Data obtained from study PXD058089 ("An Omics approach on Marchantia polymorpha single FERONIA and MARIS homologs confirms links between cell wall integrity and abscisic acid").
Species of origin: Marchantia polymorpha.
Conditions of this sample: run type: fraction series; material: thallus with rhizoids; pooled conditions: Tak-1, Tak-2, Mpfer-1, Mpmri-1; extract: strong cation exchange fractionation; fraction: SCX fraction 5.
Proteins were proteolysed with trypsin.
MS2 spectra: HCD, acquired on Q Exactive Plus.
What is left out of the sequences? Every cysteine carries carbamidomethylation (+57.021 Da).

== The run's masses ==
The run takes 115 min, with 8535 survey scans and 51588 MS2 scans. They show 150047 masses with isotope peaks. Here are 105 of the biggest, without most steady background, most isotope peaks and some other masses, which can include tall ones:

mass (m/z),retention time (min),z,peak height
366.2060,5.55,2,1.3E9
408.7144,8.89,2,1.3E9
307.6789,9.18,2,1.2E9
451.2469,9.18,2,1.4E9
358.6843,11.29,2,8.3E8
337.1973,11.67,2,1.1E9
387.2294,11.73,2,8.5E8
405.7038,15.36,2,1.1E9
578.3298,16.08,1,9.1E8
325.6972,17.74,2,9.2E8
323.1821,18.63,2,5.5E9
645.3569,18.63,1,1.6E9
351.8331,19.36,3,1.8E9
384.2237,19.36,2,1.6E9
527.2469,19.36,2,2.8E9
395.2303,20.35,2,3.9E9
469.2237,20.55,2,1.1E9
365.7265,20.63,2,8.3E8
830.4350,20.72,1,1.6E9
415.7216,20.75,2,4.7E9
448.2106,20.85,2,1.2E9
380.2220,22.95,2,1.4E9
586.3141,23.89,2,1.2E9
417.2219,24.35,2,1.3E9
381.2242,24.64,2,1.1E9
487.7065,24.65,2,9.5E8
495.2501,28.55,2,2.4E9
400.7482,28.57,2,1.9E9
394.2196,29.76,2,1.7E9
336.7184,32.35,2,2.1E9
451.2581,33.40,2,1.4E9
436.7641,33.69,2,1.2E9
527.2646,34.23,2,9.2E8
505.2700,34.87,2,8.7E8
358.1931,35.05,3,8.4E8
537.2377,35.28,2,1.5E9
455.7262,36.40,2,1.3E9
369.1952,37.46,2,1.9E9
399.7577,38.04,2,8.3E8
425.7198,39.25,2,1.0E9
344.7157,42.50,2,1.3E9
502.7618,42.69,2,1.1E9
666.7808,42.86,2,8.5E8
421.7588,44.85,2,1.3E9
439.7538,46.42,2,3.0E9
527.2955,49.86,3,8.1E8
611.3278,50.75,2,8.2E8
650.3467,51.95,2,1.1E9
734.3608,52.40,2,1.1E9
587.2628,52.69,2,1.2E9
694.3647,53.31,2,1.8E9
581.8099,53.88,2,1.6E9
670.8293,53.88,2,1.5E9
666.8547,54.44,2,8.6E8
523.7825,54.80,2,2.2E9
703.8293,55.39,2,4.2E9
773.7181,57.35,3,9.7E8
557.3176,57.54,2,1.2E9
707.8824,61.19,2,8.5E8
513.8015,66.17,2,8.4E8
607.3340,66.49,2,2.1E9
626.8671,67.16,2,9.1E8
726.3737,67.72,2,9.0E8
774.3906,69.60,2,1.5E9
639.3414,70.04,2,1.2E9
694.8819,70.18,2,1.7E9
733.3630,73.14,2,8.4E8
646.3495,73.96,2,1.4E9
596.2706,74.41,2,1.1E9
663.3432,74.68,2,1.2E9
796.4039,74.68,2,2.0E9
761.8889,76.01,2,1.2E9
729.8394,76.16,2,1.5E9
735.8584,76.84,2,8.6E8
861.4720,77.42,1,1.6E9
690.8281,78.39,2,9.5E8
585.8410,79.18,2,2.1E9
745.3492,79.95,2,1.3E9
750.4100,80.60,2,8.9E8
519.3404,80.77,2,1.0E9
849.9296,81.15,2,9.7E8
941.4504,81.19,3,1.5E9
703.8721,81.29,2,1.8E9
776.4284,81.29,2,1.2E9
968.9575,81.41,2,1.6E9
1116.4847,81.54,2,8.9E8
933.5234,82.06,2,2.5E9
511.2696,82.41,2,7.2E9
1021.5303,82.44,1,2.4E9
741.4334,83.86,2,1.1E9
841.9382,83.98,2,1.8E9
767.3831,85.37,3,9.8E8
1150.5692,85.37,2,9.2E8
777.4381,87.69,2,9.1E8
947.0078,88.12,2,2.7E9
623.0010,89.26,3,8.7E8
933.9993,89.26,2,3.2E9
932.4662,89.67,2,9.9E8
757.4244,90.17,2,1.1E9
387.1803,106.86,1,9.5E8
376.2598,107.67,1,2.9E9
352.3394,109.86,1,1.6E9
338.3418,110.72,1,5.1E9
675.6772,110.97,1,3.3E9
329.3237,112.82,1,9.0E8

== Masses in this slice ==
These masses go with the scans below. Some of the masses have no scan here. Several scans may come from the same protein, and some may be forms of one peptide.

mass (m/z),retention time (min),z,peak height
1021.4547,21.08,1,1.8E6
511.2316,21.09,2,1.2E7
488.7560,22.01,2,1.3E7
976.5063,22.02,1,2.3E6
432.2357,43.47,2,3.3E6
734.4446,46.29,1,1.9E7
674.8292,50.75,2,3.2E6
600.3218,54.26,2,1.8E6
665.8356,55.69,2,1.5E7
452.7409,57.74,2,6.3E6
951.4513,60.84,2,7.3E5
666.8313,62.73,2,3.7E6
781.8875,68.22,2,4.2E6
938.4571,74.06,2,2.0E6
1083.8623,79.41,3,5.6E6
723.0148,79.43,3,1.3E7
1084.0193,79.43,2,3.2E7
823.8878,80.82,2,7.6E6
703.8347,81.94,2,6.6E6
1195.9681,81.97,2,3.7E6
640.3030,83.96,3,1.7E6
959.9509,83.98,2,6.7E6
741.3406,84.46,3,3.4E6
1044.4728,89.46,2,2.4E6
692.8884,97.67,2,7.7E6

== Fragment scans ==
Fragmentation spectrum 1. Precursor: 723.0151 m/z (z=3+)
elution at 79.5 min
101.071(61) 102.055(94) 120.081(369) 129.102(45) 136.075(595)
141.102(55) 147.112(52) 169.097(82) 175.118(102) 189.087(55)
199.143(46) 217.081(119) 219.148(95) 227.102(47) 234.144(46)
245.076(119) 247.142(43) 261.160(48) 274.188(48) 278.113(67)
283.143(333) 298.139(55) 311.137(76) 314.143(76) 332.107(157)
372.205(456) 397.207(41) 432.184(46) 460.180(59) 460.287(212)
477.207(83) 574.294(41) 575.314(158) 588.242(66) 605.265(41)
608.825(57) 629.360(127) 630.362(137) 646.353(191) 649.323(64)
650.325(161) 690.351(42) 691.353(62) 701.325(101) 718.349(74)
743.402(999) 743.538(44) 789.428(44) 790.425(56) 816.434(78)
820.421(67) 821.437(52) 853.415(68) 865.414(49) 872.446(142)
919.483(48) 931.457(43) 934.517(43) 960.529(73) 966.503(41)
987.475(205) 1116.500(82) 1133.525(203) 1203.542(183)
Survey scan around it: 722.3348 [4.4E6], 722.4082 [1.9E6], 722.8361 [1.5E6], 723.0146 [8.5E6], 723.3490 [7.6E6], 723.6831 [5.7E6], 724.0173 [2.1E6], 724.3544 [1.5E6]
Proposed peptide: GAYNAQIFVSEDEPADSVVR (99%)
From: 30S ribosomal protein S21, chloroplastic (Mp_4g21580, A0AAF6BCC3)
Annotated peaks:
175.118 y1
274.188 y2
460.287 y4
575.314 y5
646.353 y6
743.402 y7
372.205 y7++
872.446 y8
987.475 y9
1203.542 y11
477.207 b5
605.265 b6
718.349 b7
865.414 b8
460.180 b5-NH3
588.242 b6-NH3
701.325 b7-NH3
101.071 a2
690.351 a7
141.102 PA-CO internal
169.097 PA internal
189.087 SE-CO internal
199.143 VV internal
217.081 SE internal
219.148 FV-CO internal
227.102 EP internal
245.076 ED internal
247.142 FV internal
261.160 IF internal
278.113 YN internal
298.139 EPA internal
314.143 NAQ internal
332.107 SED internal
102.055 imm. E
120.081 imm. F
136.075 imm. Y

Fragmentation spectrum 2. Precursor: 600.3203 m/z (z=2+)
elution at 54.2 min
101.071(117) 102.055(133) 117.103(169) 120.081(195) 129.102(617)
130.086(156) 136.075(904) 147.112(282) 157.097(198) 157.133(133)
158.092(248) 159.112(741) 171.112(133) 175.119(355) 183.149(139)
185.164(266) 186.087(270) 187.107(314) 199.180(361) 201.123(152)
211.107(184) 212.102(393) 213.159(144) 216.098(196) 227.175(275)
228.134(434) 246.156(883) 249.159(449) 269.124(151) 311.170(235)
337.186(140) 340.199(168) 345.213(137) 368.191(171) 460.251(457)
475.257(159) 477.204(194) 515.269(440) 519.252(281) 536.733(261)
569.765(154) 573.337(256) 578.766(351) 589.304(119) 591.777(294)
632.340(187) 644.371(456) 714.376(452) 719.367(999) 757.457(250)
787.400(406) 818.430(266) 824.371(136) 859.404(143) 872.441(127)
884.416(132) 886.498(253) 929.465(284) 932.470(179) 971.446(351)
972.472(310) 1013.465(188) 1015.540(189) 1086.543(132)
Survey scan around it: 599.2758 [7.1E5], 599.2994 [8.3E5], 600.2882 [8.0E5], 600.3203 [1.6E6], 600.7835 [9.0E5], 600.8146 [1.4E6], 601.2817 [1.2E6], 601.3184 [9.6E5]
Proposed peptide: IGPNVSISAN[Deamidated]AR (98%)
From: Nucleotidyl transferase domain-containing protein (Mp_6g00070, A0AAF6BLX8)
Annotated peaks:
175.119 y1
246.156 y2
519.252 y5
632.340 y6
719.367 y7
818.430 y8
932.470 y9
515.269 y10++
1086.543 y11
171.112 b2
158.092 y1-NH3
269.124 GPN internal
311.170 PNV internal
368.191 GPNV internal

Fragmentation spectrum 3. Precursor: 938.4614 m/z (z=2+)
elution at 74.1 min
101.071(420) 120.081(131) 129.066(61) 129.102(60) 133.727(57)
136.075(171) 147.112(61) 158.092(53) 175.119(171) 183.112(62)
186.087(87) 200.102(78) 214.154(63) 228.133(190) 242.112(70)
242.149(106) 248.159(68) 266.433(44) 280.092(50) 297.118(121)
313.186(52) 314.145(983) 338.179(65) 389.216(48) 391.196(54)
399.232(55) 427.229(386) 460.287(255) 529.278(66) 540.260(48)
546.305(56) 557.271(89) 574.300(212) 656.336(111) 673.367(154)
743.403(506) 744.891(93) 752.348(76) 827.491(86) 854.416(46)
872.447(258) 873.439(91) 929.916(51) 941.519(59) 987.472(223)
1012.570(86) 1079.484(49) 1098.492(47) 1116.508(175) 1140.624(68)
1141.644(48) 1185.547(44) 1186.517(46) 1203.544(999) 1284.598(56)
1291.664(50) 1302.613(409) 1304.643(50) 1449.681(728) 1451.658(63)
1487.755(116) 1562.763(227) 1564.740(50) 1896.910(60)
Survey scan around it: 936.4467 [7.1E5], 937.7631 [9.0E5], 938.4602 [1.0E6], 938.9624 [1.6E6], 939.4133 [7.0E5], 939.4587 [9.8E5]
Against scan 1, the neutral mass is about 291.12 Da lighter. Shared peaks include scan 1's y1, y4, y7, y8, y9 and y11. Moved by the same mass: that scan's b5 to 186.087 (b2 here), b6 to 314.145 (b3 here), b7 to 427.229 (b4 here), b8 to 574.300 (b5 here).
Proposed peptide: NAQIFVSEDEPADSVVR (99%)
From: 30S ribosomal protein S21, chloroplastic (Mp_4g21580, A0AAF6BCC3)
Annotated peaks:
175.119 y1
460.287 y4
743.403 y7
872.447 y8
987.472 y9
1116.508 y10
1203.544 y11
1302.613 y12
1449.681 y13
1562.763 y14
186.087 b2
314.145 b3
427.229 b4
574.300 b5
673.367 b6
1186.517 y11-NH3
297.118 b3-NH3
557.271 b5-NH3
656.336 b6-NH3
158.092 a2
399.232 a4
546.305 a5
200.102 AQ internal
214.154 QI-CO internal
242.149 QI internal
313.186 AQI internal
389.216 QIF internal
101.071 imm. Q
120.081 imm. F

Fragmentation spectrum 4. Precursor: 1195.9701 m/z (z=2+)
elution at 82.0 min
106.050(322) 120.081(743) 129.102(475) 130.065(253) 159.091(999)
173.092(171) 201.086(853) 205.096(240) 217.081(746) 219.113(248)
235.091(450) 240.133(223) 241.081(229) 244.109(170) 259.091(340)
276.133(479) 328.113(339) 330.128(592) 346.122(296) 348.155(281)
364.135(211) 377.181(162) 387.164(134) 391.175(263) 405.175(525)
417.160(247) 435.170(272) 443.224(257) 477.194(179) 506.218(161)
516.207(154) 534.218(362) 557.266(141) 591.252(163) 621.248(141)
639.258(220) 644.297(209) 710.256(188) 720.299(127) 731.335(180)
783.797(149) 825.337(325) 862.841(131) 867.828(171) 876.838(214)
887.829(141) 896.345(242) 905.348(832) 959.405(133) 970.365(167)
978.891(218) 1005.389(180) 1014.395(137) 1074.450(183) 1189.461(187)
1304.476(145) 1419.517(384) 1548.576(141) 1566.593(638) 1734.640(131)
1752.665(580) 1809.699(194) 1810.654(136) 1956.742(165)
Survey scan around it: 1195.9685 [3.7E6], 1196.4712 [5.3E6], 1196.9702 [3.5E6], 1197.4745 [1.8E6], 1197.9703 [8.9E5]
Proposed peptide: KEGGAGGSSGGNDDDDFWGFAEES (99%)
From: 30S ribosomal protein S21, chloroplastic (Mp_4g21580, A0AAF6BCC3)
Annotated peaks:
106.050 y1
235.091 y2
364.135 y3
435.170 y4
639.258 y6
825.337 y7
443.224 b5
557.266 b7
644.297 b8
731.335 b9
959.405 b12
1074.450 b13
1189.461 b14
1304.476 b15
1419.517 b16
710.256 b16++
1566.593 b17
783.797 b17++
1752.665 b18
876.838 b18++
1809.699 b19
905.348 b19++
1956.742 b20
978.891 b20++
1014.395 b21++
217.081 y2-H2O
346.122 y3-H2O
417.160 y4-H2O
621.248 y6-H2O
240.133 b2-H2O
1548.576 b17-H2O
1734.640 b18-H2O
867.828 b18-H2O++
896.345 b19-H2O++
970.365 b20-NH3++
1005.389 b21-H2O++
173.092 AE-CO internal
201.086 AE internal
205.096 GF internal
219.113 FA internal
241.081 EE-H2O internal
244.109 WG internal
259.091 EE internal
276.133 GFA internal
330.128 AEE internal
348.155 FAE internal
391.175 FWG internal
405.175 GFAE internal
477.194 FAEE internal
120.081 imm. F
159.091 imm. W

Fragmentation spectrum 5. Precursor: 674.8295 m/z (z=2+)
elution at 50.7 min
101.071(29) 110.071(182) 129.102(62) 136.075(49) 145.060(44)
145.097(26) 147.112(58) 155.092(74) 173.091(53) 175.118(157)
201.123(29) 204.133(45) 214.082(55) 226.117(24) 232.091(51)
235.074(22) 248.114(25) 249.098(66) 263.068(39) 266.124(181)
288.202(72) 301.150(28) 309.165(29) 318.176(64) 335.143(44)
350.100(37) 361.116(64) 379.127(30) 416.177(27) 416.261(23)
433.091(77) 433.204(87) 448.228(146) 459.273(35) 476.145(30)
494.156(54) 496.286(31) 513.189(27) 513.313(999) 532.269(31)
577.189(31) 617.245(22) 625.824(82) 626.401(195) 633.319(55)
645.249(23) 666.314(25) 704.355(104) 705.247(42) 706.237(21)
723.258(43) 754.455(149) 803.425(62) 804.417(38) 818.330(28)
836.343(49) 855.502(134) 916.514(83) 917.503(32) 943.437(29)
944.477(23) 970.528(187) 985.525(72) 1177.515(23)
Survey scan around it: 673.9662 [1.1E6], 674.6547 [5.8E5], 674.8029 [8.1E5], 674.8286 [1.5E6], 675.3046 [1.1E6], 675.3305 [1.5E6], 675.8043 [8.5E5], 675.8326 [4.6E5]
Proposed peptide: SGSM[Oxidation]DTQIPQLR (99%)
From: VWFA domain-containing protein (MARPO_0130s0041, A0A2R6W8B6)
Annotated peaks:
175.118 y1
288.202 y2
416.261 y3
513.313 y4
626.401 y5
754.455 y6
855.502 y7
970.528 y8
145.060 b2
232.091 b3
379.127 b4
494.156 b5
723.258 b7
836.343 b8
496.286 y4-NH3
214.082 b3-H2O
361.116 b4-H2O
476.145 b5-H2O
577.189 b6-H2O
705.247 b7-H2O
706.237 b7-NH3
818.330 b8-H2O
666.314 precursor-NH3++
226.117 PQ internal
235.074 SM[Oxidation] internal
263.068 M[Oxidation]D internal
350.100 SM[Oxidation]D internal
101.071 imm. Q

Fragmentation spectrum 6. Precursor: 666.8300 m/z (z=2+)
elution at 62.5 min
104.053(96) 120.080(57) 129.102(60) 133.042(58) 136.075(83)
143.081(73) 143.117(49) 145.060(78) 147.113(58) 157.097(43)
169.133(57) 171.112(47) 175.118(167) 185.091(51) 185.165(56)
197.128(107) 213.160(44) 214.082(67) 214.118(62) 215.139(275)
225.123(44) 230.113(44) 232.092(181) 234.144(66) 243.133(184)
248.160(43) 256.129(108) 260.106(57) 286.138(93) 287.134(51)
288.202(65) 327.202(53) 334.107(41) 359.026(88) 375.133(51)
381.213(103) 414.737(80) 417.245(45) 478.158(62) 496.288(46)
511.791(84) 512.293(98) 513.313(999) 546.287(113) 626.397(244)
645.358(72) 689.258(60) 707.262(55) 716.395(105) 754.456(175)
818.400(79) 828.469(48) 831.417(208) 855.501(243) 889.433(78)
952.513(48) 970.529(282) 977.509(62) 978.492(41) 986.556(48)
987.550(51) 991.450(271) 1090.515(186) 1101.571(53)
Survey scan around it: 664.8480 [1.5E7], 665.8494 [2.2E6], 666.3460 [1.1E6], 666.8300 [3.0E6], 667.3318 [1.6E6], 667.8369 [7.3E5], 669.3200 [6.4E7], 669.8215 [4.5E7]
Relative to scan 5, this peptide measures about 16.00 Da lighter. Shared peaks include scan 5's b3, y1, y2, y4, y5, y6, y7 and y8. Shifted by that mass: that scan's b5 to 478.158, b7 to 707.262.
Proposed peptide: SGSMDTQIPQLR (99%)
From: VWFA domain-containing protein (MARPO_0130s0041, A0A2R6W8B6)
Annotated peaks:
175.118 y1
288.202 y2
513.313 y4
626.397 y5
754.456 y6
855.501 y7
970.529 y8
1101.571 y9
145.060 b2
232.092 b3
478.158 b5
707.262 b7
496.288 y4-NH3
952.513 y8-H2O
214.082 b3-H2O
689.258 b7-H2O
230.113 TQ internal
334.107 SMD internal
104.053 imm. M

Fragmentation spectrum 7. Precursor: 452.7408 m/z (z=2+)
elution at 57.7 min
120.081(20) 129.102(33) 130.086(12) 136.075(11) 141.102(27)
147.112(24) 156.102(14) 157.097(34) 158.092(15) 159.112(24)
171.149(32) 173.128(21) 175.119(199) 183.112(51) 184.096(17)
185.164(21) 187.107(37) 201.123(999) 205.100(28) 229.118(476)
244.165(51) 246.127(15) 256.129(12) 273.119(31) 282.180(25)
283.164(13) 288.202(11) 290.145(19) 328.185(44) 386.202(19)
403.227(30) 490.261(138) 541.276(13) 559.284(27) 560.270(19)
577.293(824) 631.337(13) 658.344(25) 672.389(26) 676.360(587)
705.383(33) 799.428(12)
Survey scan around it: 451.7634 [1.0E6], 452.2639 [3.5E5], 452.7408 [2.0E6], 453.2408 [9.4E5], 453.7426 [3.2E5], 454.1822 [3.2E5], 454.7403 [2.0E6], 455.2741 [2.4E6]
Proposed peptide: DLVSSLDR (99%)
From: EF-hand domain-containing protein (Mp_1g13910, A0AAF6APW6)
Annotated peaks:
175.119 y1
290.145 y2
403.227 y3
490.261 y4
577.293 y5
676.360 y6
229.118 b2
328.185 b3
158.092 y1-NH3
273.119 y2-NH3
386.202 y3-NH3
559.284 y5-H2O
560.270 y5-NH3
658.344 y6-H2O
201.123 a2
159.112 VS-CO internal
187.107 VS internal

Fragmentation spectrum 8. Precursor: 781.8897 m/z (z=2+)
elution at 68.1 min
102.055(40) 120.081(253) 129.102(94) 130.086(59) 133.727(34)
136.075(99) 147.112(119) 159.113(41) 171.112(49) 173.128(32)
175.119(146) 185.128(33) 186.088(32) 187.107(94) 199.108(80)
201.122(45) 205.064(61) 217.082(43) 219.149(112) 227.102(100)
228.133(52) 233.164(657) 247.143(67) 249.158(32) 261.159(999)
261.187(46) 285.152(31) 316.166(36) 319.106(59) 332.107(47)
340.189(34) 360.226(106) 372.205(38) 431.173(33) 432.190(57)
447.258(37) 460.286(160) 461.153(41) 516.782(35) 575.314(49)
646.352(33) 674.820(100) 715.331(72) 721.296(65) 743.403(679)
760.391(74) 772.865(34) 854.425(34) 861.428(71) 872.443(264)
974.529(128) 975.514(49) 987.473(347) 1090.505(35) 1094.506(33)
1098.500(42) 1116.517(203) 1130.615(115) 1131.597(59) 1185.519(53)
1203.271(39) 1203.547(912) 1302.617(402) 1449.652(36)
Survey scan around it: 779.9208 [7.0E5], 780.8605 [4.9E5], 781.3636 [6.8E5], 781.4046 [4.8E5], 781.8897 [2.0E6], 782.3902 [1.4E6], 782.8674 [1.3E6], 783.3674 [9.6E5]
Compared with scan 3, this peptide measures about 313.14 Da lighter. Recurring here: that scan's y1, y4, y7, y8, y9, y10, y11 and y12. Moved by the same mass: scan 3's b5 to 261.159 (b2 here), b6 to 360.226 (b3 here).
Proposed peptide: IFVSEDEPADSVVR (99%)
From: 30S ribosomal protein S21, chloroplastic (Mp_4g21580, A0AAF6BCC3)
Annotated peaks:
175.119 y1
460.286 y4
575.314 y5
646.352 y6
743.403 y7
372.205 y7++
872.443 y8
987.473 y9
1116.517 y10
1203.547 y11
1302.617 y12
261.159 b2
360.226 b3
447.258 b4
854.425 y8-H2O
1098.500 y10-H2O
233.164 a2
159.113 VS-CO internal
187.107 VS internal
199.108 EP-CO internal
217.082 SE internal
219.149 FV-CO internal
227.102 EP internal
247.143 FV internal
332.107 SED internal
431.173 VSED internal
461.153 SEDE internal
102.055 imm. E
120.081 imm. F

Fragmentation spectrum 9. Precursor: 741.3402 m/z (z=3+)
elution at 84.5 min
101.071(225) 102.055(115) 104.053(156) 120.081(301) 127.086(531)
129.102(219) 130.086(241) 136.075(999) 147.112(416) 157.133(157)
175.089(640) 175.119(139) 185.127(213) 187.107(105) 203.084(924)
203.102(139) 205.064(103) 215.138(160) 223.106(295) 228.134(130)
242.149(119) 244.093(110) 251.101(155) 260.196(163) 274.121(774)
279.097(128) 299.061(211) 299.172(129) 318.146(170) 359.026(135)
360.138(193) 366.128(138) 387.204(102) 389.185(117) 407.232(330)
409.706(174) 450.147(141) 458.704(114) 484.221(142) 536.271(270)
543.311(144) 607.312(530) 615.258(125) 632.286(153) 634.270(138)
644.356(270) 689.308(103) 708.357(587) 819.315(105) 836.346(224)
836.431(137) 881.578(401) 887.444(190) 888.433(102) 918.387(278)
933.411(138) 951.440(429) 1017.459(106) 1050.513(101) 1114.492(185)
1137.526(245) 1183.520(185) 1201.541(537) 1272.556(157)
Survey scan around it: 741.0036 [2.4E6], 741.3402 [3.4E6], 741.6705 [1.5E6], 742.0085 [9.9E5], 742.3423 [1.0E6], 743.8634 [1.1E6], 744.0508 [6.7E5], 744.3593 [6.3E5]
Proposed peptide: unknown

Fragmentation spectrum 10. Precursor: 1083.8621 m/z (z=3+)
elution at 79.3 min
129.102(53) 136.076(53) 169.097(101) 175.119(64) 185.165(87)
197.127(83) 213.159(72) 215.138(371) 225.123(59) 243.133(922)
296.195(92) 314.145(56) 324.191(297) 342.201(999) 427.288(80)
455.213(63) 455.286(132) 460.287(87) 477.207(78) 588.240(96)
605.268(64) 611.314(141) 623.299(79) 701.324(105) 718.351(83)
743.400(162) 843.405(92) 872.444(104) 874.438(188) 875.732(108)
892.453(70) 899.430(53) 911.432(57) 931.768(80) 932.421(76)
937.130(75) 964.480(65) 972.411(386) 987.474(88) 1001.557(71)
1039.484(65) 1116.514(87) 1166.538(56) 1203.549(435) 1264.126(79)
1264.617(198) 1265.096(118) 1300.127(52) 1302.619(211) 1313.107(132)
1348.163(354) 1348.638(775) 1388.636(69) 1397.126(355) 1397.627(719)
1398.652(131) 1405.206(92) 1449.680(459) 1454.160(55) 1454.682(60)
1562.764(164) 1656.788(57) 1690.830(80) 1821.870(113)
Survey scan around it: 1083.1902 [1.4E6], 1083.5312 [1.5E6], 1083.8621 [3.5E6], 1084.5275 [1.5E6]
Proposed peptide: FANLM[Oxidation]WFRGAYNAQIFVSEDEPADSVVR via the M+1 peak (75%); or FANLMW[Oxidation]FRGAYNAQIFVSEDEPADSVVR via the M+1 peak (10%); or something unlisted (15%)
From: 30S ribosomal protein S21, chloroplastic (Mp_4g21580, A0AAF6BCC3), if the peptide is right
Annotated peaks, taking the likeliest candidate:
175.119 y1
460.287 y4
743.400 y7
872.444 y8
987.474 y9
1116.514 y10
1203.549 y11
1302.619 y12
1449.680 y13
1562.764 y14
1690.830 y15
136.076 imm. Y

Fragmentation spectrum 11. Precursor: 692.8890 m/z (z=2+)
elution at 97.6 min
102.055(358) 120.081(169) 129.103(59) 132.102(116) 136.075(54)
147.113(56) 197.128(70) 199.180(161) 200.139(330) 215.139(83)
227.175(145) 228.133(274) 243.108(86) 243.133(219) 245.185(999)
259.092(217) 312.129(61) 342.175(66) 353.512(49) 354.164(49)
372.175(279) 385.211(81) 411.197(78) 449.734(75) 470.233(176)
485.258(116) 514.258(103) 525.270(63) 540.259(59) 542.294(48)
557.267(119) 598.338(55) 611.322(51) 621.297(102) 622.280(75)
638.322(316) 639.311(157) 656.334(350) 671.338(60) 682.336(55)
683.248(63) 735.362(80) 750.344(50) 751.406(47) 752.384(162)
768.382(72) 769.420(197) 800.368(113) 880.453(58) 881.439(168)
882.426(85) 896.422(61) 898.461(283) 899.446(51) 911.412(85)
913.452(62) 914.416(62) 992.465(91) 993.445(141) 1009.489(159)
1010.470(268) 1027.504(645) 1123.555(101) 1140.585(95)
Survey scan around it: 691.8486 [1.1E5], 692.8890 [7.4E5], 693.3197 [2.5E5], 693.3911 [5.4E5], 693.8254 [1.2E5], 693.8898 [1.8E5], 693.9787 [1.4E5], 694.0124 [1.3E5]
Proposed peptide: NLNQSVLEEIIL (99%)
From: Nucleotidyl transferase domain-containing protein (Mp_6g00070, A0AAF6BLX8)
Annotated peaks:
132.102 y1
245.185 y2
228.133 b2
342.175 b3
470.233 b4
557.267 b5
656.334 b6
769.420 b7
898.461 b8
1027.504 b9
1140.585 b10
227.175 y2-H2O
598.338 y5-H2O
638.322 b6-H2O
639.311 b6-NH3
751.406 b7-H2O
752.384 b7-NH3
880.453 b8-H2O
881.439 b8-NH3
1009.489 b9-H2O
1010.470 b9-NH3
1123.555 b10-NH3
200.139 a2
215.139 LE-CO internal
243.108 NQ internal
243.133 LE internal
259.092 EE internal
354.164 LEE-H2O internal
372.175 LEE internal
485.258 LEEI internal
102.055 imm. E

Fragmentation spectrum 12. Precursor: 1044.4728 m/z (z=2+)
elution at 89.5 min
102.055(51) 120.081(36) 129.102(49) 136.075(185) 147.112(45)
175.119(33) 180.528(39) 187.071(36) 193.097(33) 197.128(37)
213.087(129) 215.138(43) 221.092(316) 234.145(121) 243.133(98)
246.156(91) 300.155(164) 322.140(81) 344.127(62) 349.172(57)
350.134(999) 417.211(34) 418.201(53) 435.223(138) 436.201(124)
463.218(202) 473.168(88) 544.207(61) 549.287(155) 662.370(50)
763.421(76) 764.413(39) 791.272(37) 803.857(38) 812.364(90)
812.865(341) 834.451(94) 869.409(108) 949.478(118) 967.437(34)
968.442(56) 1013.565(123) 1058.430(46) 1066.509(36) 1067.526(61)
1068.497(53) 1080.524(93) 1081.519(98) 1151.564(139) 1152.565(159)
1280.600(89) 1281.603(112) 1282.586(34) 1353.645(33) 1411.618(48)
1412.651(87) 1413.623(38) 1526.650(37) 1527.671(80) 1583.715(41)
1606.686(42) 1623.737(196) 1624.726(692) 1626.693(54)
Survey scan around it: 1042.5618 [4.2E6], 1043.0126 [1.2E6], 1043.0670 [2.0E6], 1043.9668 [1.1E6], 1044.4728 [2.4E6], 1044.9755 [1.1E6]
Proposed peptide: YGELPDMEAMDATILSDSK via the M+2 peak (99%)
From: VWFA domain-containing protein (MARPO_0130s0041, A0A2R6W8B6)
Annotated peaks:
147.112 y1
234.145 y2
349.172 y3
436.201 y4
549.287 y5
662.370 y6
763.421 y7
834.451 y8
949.478 y9
1080.524 y10
1151.564 y11
1280.600 y12
1623.737 y15
812.364 y15++
221.092 b2
350.134 b3
463.218 b4
129.102 y1-H2O
1606.686 y15-NH3
803.857 y15-NH3++
193.097 a2
322.140 a3
435.223 a4
187.071 GE internal
197.128 TI-H2O internal
213.087 PD internal
215.138 TI internal
243.133 EL internal
300.155 GEL internal
344.127 PDM internal
473.168 PDME internal
544.207 PDMEA internal
102.055 imm. E
136.075 imm. Y
812.865 y15++ 13C
1081.519 y10 13C
1152.565 y11 13C
1281.603 y12 13C

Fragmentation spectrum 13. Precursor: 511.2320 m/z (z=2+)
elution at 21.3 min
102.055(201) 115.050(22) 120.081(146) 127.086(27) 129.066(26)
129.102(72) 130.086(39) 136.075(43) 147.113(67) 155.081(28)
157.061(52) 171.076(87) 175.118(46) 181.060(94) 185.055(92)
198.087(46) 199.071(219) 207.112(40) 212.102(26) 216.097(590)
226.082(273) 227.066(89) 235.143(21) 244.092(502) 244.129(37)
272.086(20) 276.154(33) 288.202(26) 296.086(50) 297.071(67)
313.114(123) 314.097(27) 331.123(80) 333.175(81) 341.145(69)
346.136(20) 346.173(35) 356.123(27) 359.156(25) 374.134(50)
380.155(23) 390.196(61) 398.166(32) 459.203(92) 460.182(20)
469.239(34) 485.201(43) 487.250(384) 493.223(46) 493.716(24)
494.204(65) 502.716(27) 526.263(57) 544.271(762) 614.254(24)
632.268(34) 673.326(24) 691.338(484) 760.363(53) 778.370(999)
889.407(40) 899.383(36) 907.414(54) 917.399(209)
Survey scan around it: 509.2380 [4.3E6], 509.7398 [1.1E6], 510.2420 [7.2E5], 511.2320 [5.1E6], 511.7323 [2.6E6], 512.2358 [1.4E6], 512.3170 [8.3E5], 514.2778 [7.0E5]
Proposed peptide: NESFGPGGEK (99%)
From: 30S ribosomal protein S21, chloroplastic (Mp_4g21580, A0AAF6BCC3)
Annotated peaks:
147.113 y1
276.154 y2
333.175 y3
390.196 y4
487.250 y5
244.129 y5++
544.271 y6
691.338 y7
346.173 y7++
778.370 y8
907.414 y9
244.092 b2
331.123 b3
632.268 b6
129.102 y1-H2O
130.086 y1-NH3
469.239 y5-H2O
526.263 y6-H2O
673.326 y7-H2O
760.363 y8-H2O
889.407 y9-H2O
226.082 b2-H2O
227.066 b2-NH3
313.114 b3-H2O
314.097 b3-NH3
460.182 b4-H2O
614.254 b6-H2O
216.097 a2
502.716 precursor-NH3++
115.050 GG internal
127.086 GP-CO internal
155.081 GP internal
212.102 GPG internal
341.145 PGGE internal
102.055 imm. E
120.081 imm. F

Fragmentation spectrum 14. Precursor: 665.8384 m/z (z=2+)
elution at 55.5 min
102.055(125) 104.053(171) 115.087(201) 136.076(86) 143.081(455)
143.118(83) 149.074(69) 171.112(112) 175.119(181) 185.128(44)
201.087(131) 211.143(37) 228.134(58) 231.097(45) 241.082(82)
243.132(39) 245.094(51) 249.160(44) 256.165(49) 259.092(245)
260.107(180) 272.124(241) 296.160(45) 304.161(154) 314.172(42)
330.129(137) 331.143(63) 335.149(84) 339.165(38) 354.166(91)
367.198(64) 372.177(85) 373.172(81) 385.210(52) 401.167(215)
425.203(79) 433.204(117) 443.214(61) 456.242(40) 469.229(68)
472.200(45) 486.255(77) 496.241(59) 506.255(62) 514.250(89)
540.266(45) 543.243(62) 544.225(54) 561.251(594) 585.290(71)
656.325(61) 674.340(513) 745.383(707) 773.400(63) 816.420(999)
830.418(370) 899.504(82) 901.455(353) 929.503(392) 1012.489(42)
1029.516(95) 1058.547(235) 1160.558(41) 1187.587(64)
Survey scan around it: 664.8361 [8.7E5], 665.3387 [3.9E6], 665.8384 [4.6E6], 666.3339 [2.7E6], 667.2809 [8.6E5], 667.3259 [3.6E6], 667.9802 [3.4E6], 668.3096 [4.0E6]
Proposed peptide: AVMQAGVIPECR (90%)
From: 30S ribosomal protein S21, chloroplastic (Mp_4g21580, A0AAF6BCC3)
Annotated peaks:
175.119 y1
335.149 y2
561.251 y4
773.400 y6
830.418 y7
901.455 y8
1029.516 y9
1160.558 y10
171.112 b2
544.225 y4-NH3
656.325 y5-H2O
1012.489 y9-NH3
506.255 y9-H2O++
540.266 b6-H2O
143.118 a2
228.134 AGV internal
331.143 MQA internal
102.055 imm. E
104.053 imm. M
Likely co-fragmented peptide: AAEELAALQEER [z=2] - b2 143.081, b3 272.124, y2 304.161, b4 401.167, y3 433.204, b5 514.250, b6 585.290, y6 745.383, y7 816.420, y8 929.503, y9 1058.547, y10 1187.587

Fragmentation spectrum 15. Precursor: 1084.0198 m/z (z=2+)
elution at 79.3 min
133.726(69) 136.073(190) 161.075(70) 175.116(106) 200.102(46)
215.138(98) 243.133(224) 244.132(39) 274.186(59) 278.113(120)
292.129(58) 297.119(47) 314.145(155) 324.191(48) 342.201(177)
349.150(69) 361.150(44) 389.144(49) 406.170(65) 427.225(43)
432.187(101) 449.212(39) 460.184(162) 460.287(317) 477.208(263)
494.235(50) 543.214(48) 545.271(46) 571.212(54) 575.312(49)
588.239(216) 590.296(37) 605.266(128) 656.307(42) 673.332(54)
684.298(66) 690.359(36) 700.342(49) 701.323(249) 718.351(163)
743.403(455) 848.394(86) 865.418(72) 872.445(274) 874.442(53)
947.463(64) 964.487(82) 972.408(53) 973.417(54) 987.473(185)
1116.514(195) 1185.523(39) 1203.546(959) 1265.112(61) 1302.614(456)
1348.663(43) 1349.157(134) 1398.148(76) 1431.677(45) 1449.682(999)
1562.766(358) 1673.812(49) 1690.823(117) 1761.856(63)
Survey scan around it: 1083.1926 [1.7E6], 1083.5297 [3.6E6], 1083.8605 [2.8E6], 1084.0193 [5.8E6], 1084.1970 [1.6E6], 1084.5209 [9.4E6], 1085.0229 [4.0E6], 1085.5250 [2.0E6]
Same neutral mass as scan 1, at another charge and at about the same time. Shared peaks include that scan's b8, y2, y4, y5, y7, y8, y9 and y11.
Proposed peptide: GAYNAQIFVSEDEPADSVVR (99%)
From: 30S ribosomal protein S21, chloroplastic (Mp_4g21580, A0AAF6BCC3)
Annotated peaks:
274.186 y2
460.287 y4
575.312 y5
743.403 y7
872.445 y8
987.473 y9
1116.514 y10
1203.546 y11
1302.614 y12
1449.682 y13
1562.766 y14
1690.823 y15
1761.856 y16
292.129 b3
406.170 b4
477.208 b5
605.266 b6
718.351 b7
865.418 b8
964.487 b9
1431.677 y13-H2O
389.144 b4-NH3
460.184 b5-NH3
588.239 b6-NH3
700.342 b7-H2O
701.323 b7-NH3
848.394 b8-NH3
947.463 b9-NH3
449.212 a5
690.359 a7
200.102 AQ internal
278.113 YN internal
314.145 NAQ internal
349.150 AYN internal
136.073 imm. Y

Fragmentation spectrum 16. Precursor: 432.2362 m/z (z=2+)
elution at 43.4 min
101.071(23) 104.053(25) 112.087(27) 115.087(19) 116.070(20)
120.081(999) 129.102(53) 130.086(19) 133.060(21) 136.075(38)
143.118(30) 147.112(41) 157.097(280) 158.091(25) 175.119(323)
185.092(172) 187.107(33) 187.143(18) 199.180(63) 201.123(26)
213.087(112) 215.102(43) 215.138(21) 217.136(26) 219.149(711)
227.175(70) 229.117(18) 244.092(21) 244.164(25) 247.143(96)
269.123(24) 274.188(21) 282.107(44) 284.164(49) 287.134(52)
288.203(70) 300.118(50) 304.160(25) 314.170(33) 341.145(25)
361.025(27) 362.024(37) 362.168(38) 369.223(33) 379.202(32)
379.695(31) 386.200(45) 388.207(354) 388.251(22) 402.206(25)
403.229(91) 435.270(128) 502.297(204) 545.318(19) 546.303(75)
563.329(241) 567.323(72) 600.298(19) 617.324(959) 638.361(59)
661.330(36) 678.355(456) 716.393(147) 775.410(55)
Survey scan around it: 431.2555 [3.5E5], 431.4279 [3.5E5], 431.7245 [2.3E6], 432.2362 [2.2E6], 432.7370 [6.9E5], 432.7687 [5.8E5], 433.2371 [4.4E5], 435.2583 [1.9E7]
Proposed peptide: FVDVVER (99%)
From: VWFA domain-containing protein (MARPO_0130s0041, A0A2R6W8B6)
Annotated peaks:
175.119 y1
304.160 y2
403.229 y3
502.297 y4
617.324 y5
716.393 y6
247.143 b2
362.168 b3
158.091 y1-NH3
287.134 y2-NH3
386.200 y3-NH3
600.298 y5-NH3
219.149 a2
187.107 VD-CO internal
201.123 VE-CO internal
215.102 VD internal
229.117 VE internal
314.170 VDV internal
112.087 imm. R-NH3
120.081 imm. F
Likely co-fragmented peptide: SPDQFLR [z=2] - b2 185.092, y2 288.203, b3 300.118, y3 435.270, y4 563.329, y5 678.355, y6 775.410

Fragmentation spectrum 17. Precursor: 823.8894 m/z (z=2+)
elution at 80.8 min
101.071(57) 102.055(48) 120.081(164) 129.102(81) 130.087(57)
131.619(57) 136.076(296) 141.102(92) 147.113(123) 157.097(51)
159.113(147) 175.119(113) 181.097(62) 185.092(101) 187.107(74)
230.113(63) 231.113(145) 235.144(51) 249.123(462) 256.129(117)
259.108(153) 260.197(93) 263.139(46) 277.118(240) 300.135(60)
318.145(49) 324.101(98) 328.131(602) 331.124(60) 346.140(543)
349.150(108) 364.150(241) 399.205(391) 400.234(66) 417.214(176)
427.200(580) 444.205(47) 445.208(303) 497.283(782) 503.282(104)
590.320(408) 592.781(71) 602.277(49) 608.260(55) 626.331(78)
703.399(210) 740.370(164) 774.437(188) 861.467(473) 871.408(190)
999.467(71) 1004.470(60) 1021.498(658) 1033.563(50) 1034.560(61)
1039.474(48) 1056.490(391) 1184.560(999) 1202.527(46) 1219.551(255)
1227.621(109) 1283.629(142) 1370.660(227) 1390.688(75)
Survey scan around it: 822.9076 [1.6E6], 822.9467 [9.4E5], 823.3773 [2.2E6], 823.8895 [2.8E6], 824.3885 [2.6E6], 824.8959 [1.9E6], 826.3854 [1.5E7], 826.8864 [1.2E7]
Proposed peptide: EFSVYCSAISNELK (99%)
From: Nucleotidyl transferase domain-containing protein (Mp_6g00070, A0AAF6BLX8)
Annotated peaks:
147.113 y1
260.197 y2
503.282 y4
590.320 y5
703.399 y6
774.437 y7
861.467 y8
1021.498 y9
1184.560 y10
592.781 y10++
1283.629 y11
1370.660 y12
277.118 b2
364.150 b3
129.102 y1-H2O
130.087 y1-NH3
1004.470 y9-NH3
259.108 b2-H2O
346.140 b3-H2O
445.208 b4-H2O
102.055 a1
249.123 a2
159.113 SV-CO internal
187.107 SV internal
235.144 VY-CO internal
263.139 VY internal
324.101 YC internal
331.124 SNE internal
444.205 ISNE internal
120.081 imm. F
136.076 imm. Y

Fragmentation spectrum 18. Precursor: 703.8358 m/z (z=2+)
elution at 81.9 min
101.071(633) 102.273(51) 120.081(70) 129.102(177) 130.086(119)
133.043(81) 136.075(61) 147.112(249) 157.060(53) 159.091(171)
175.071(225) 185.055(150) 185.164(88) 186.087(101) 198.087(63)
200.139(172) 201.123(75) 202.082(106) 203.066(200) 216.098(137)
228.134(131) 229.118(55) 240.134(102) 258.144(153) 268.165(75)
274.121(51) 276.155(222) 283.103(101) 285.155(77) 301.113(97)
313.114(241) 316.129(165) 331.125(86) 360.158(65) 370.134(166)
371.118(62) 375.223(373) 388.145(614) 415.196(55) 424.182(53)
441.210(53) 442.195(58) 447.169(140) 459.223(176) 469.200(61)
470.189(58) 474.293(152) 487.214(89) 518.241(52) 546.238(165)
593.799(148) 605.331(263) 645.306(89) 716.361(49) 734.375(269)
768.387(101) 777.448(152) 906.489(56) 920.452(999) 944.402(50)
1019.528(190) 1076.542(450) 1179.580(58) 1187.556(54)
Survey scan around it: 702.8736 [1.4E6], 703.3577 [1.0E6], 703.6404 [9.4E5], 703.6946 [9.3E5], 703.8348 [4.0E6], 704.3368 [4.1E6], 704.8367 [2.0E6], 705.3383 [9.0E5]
Proposed peptide: DSQGVWEMVVEK (99%)
From: VWFA domain-containing protein (MARPO_0130s0041, A0A2R6W8B6)
Annotated peaks:
147.112 y1
276.155 y2
375.223 y3
474.293 y4
605.331 y5
734.375 y6
920.452 y7
1019.528 y8
1076.542 y9
203.066 b2
331.125 b3
388.145 b4
487.214 b5
129.102 y1-H2O
130.086 y1-NH3
258.144 y2-H2O
716.361 y6-H2O
593.799 y10-H2O++
185.055 b2-H2O
313.114 b3-H2O
370.134 b4-H2O
371.118 b4-NH3
469.200 b5-H2O
470.189 b5-NH3
175.071 a2
186.087 QG internal
198.087 SQ-H2O internal
201.123 VE-CO internal
216.098 SQ internal
229.118 VE internal
285.155 QGV internal
316.129 WE internal
360.158 EMV internal
415.196 VWE internal
447.169 WEM internal
459.223 EMVV internal
546.238 VWEM internal
101.071 imm. Q
159.091 imm. W

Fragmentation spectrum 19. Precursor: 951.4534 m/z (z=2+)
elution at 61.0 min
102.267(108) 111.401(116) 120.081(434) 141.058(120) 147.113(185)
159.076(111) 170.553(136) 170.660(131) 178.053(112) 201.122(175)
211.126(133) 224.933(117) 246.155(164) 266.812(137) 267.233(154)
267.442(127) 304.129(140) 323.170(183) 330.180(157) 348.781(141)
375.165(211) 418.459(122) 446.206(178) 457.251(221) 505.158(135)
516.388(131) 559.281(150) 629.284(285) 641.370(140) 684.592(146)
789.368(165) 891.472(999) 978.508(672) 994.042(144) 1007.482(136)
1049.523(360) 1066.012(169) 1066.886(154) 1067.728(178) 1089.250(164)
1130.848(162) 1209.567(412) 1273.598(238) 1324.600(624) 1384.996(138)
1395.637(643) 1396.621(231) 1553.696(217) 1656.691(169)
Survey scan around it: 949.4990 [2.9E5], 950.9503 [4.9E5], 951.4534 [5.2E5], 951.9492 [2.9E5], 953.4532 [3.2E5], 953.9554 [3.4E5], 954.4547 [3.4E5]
Proposed peptide: LSFSAADCASPATTTATTK via the M+1 peak (90%)
From: VWFA domain-containing protein (MARPO_0130s0041, A0A2R6W8B6)
Annotated peaks:
147.113 y1
891.472 y9
978.508 y10
1049.523 y11
1209.567 y12
1324.600 y13
1395.637 y14
1553.696 y16
201.122 b2
330.180 b3-H2O
559.281 b6-H2O
159.076 SA internal
120.081 imm. F

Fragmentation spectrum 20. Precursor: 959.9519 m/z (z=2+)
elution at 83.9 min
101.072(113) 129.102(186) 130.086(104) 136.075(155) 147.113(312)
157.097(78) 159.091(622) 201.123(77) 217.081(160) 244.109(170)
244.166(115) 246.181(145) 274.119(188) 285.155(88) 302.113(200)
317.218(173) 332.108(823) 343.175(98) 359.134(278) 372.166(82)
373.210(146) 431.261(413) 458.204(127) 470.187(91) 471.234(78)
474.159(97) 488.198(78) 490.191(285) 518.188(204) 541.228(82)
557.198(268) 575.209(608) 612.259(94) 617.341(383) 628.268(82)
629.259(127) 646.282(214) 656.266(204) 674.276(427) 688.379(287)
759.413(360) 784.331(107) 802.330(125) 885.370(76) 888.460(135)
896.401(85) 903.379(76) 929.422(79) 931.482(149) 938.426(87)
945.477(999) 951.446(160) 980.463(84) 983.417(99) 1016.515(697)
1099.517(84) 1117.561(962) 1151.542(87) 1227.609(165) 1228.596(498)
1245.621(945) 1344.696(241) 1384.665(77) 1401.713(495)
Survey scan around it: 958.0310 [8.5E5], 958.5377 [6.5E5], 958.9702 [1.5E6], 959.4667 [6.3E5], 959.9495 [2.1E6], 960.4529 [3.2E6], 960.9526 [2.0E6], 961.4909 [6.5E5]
Proposed peptide: TDDWGVQTAGEAAWNAVK (99%)
From: VWFA domain-containing protein (MARPO_0130s0041, A0A2R6W8B6)
Annotated peaks:
147.113 y1
246.181 y2
317.218 y3
431.261 y4
617.341 y5
688.379 y6
759.413 y7
888.460 y8
945.477 y9
1016.515 y10
1117.561 y11
1245.621 y12
1344.696 y13
1401.713 y14
217.081 b2
332.108 b3
518.188 b4
575.209 b5
674.276 b6
802.330 b7
903.379 b8
129.102 y1-H2O
130.086 y1-NH3
1227.609 y12-H2O
1228.596 y12-NH3
557.198 b5-H2O
656.266 b6-H2O
784.331 b7-H2O
885.370 b8-H2O
490.191 a4
646.282 a6
157.097 GV internal
244.109 WG internal
274.119 DW-CO internal
285.155 GVQ internal
302.113 DW internal
343.175 WGV internal
359.134 DWG internal
372.166 AWN internal
458.204 DWGV internal
471.234 WGVQ internal
474.159 DDWG internal
101.072 imm. Q
159.091 imm. W

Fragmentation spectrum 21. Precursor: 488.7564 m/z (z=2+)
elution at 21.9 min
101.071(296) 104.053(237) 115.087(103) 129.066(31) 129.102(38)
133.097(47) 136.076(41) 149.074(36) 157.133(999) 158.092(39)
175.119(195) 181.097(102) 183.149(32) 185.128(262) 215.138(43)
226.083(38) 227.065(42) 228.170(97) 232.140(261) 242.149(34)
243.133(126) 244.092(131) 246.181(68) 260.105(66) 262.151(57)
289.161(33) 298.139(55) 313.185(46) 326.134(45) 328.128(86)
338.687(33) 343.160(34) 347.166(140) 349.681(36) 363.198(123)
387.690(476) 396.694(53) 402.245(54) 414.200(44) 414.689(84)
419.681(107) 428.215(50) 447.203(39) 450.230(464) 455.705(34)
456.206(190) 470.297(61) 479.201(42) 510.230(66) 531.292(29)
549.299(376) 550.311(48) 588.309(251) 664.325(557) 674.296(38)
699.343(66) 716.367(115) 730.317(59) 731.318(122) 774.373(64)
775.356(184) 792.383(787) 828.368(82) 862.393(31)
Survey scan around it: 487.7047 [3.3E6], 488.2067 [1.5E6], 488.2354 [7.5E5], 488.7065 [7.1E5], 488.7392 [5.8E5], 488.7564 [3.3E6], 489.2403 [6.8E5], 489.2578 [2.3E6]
Proposed peptide: AIQDVSTSR (99%)
From: Nucleotidyl transferase domain-containing protein (Mp_6g00070, A0AAF6BLX8)
Annotated peaks:
175.119 y1
262.151 y2
363.198 y3
450.230 y4
549.299 y5
664.325 y6
792.383 y7
396.694 y7++
185.128 b2
313.185 b3
428.215 b4
158.092 y1-NH3
531.292 y5-H2O
774.373 y7-H2O
775.356 y7-NH3
387.690 y7-H2O++
157.133 a2
242.149 IQ internal
244.092 QD internal
343.160 QDV internal
101.071 imm. Q

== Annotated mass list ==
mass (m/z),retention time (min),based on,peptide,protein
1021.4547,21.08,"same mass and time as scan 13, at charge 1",NESFGPGGEK,"30S ribosomal protein S21, chloroplastic (A0AAF6BCC3)"
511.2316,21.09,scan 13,NESFGPGGEK,"30S ribosomal protein S21, chloroplastic (A0AAF6BCC3)"
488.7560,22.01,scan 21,AIQDVSTSR,Nucleotidyl transferase domain-containing protein (A0AAF6BLX8)
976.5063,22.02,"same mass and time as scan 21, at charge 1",AIQDVSTSR,Nucleotidyl transferase domain-containing protein (A0AAF6BLX8)
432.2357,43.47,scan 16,FVDVVER,VWFA domain-containing protein (A0A2R6W8B6)
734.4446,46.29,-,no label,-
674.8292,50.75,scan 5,SGSM[Oxidation]DTQIPQLR,VWFA domain-containing protein (A0A2R6W8B6)
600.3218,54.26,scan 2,IGPNVSISAN[Deamidated]AR,Nucleotidyl transferase domain-containing protein (A0AAF6BLX8)
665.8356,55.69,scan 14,AVMQAGVIPECR,"30S ribosomal protein S21, chloroplastic (A0AAF6BCC3)"
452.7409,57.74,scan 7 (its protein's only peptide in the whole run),DLVSSLDR,EF-hand domain-containing protein (A0AAF6APW6) (rests on one peptide)
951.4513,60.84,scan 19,LSFSAADCASPATTTATTK via the M+1 peak,VWFA domain-containing protein (A0A2R6W8B6)
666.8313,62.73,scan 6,SGSMDTQIPQLR,VWFA domain-containing protein (A0A2R6W8B6)
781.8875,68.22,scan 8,IFVSEDEPADSVVR,"30S ribosomal protein S21, chloroplastic (A0AAF6BCC3)"
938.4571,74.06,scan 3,NAQIFVSEDEPADSVVR,"30S ribosomal protein S21, chloroplastic (A0AAF6BCC3)"
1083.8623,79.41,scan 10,FANLM[Oxidation]WFRGAYNAQIFVSEDEPADSVVR via the M+1 peak (uncertain),"30S ribosomal protein S21, chloroplastic (A0AAF6BCC3), if the peptide is right"
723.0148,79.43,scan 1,GAYNAQIFVSEDEPADSVVR,"30S ribosomal protein S21, chloroplastic (A0AAF6BCC3)"
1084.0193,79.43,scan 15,GAYNAQIFVSEDEPADSVVR,"30S ribosomal protein S21, chloroplastic (A0AAF6BCC3)"
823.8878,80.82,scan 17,EFSVYCSAISNELK,Nucleotidyl transferase domain-containing protein (A0AAF6BLX8)
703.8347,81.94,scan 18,DSQGVWEMVVEK,VWFA domain-containing protein (A0A2R6W8B6)
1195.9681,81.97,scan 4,KEGGAGGSSGGNDDDDFWGFAEES,"30S ribosomal protein S21, chloroplastic (A0AAF6BCC3)"
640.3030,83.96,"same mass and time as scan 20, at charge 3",TDDWGVQTAGEAAWNAVK,VWFA domain-containing protein (A0A2R6W8B6)
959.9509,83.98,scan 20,TDDWGVQTAGEAAWNAVK,VWFA domain-containing protein (A0A2R6W8B6)
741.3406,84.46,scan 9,no label,-
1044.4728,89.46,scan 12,YGELPDMEAMDATILSDSK via the M+2 peak,VWFA domain-containing protein (A0A2R6W8B6)
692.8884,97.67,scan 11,NLNQSVLEEIIL,Nucleotidyl transferase domain-containing protein (A0AAF6BLX8)

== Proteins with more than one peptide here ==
- Scans 1, 3, 4, 8, 13, 14 and 15: 6 peptides of 30S ribosomal protein S21, chloroplastic (Mp_4g21580, A0AAF6BCC3). These scans cover residues 88-107, 112-123 and 154-187 of its 187 residues. Scan 10 may belong here too.
- Scans 2, 11, 17 and 21: 4 peptides of Nucleotidyl transferase domain-containing protein (Mp_6g00070, A0AAF6BLX8). These scans cover residues 71-84, 200-208, 312-323 and 401-412 of its 412 residues.
- Scans 5, 6, 12, 16, 18, 19 and 20: 6 peptides of VWFA domain-containing protein (MARPO_0130s0041, A0A2R6W8B6). These scans cover residues 161-179, 294-305, 467-485, 646-652 and 880-909 of its 930 residues.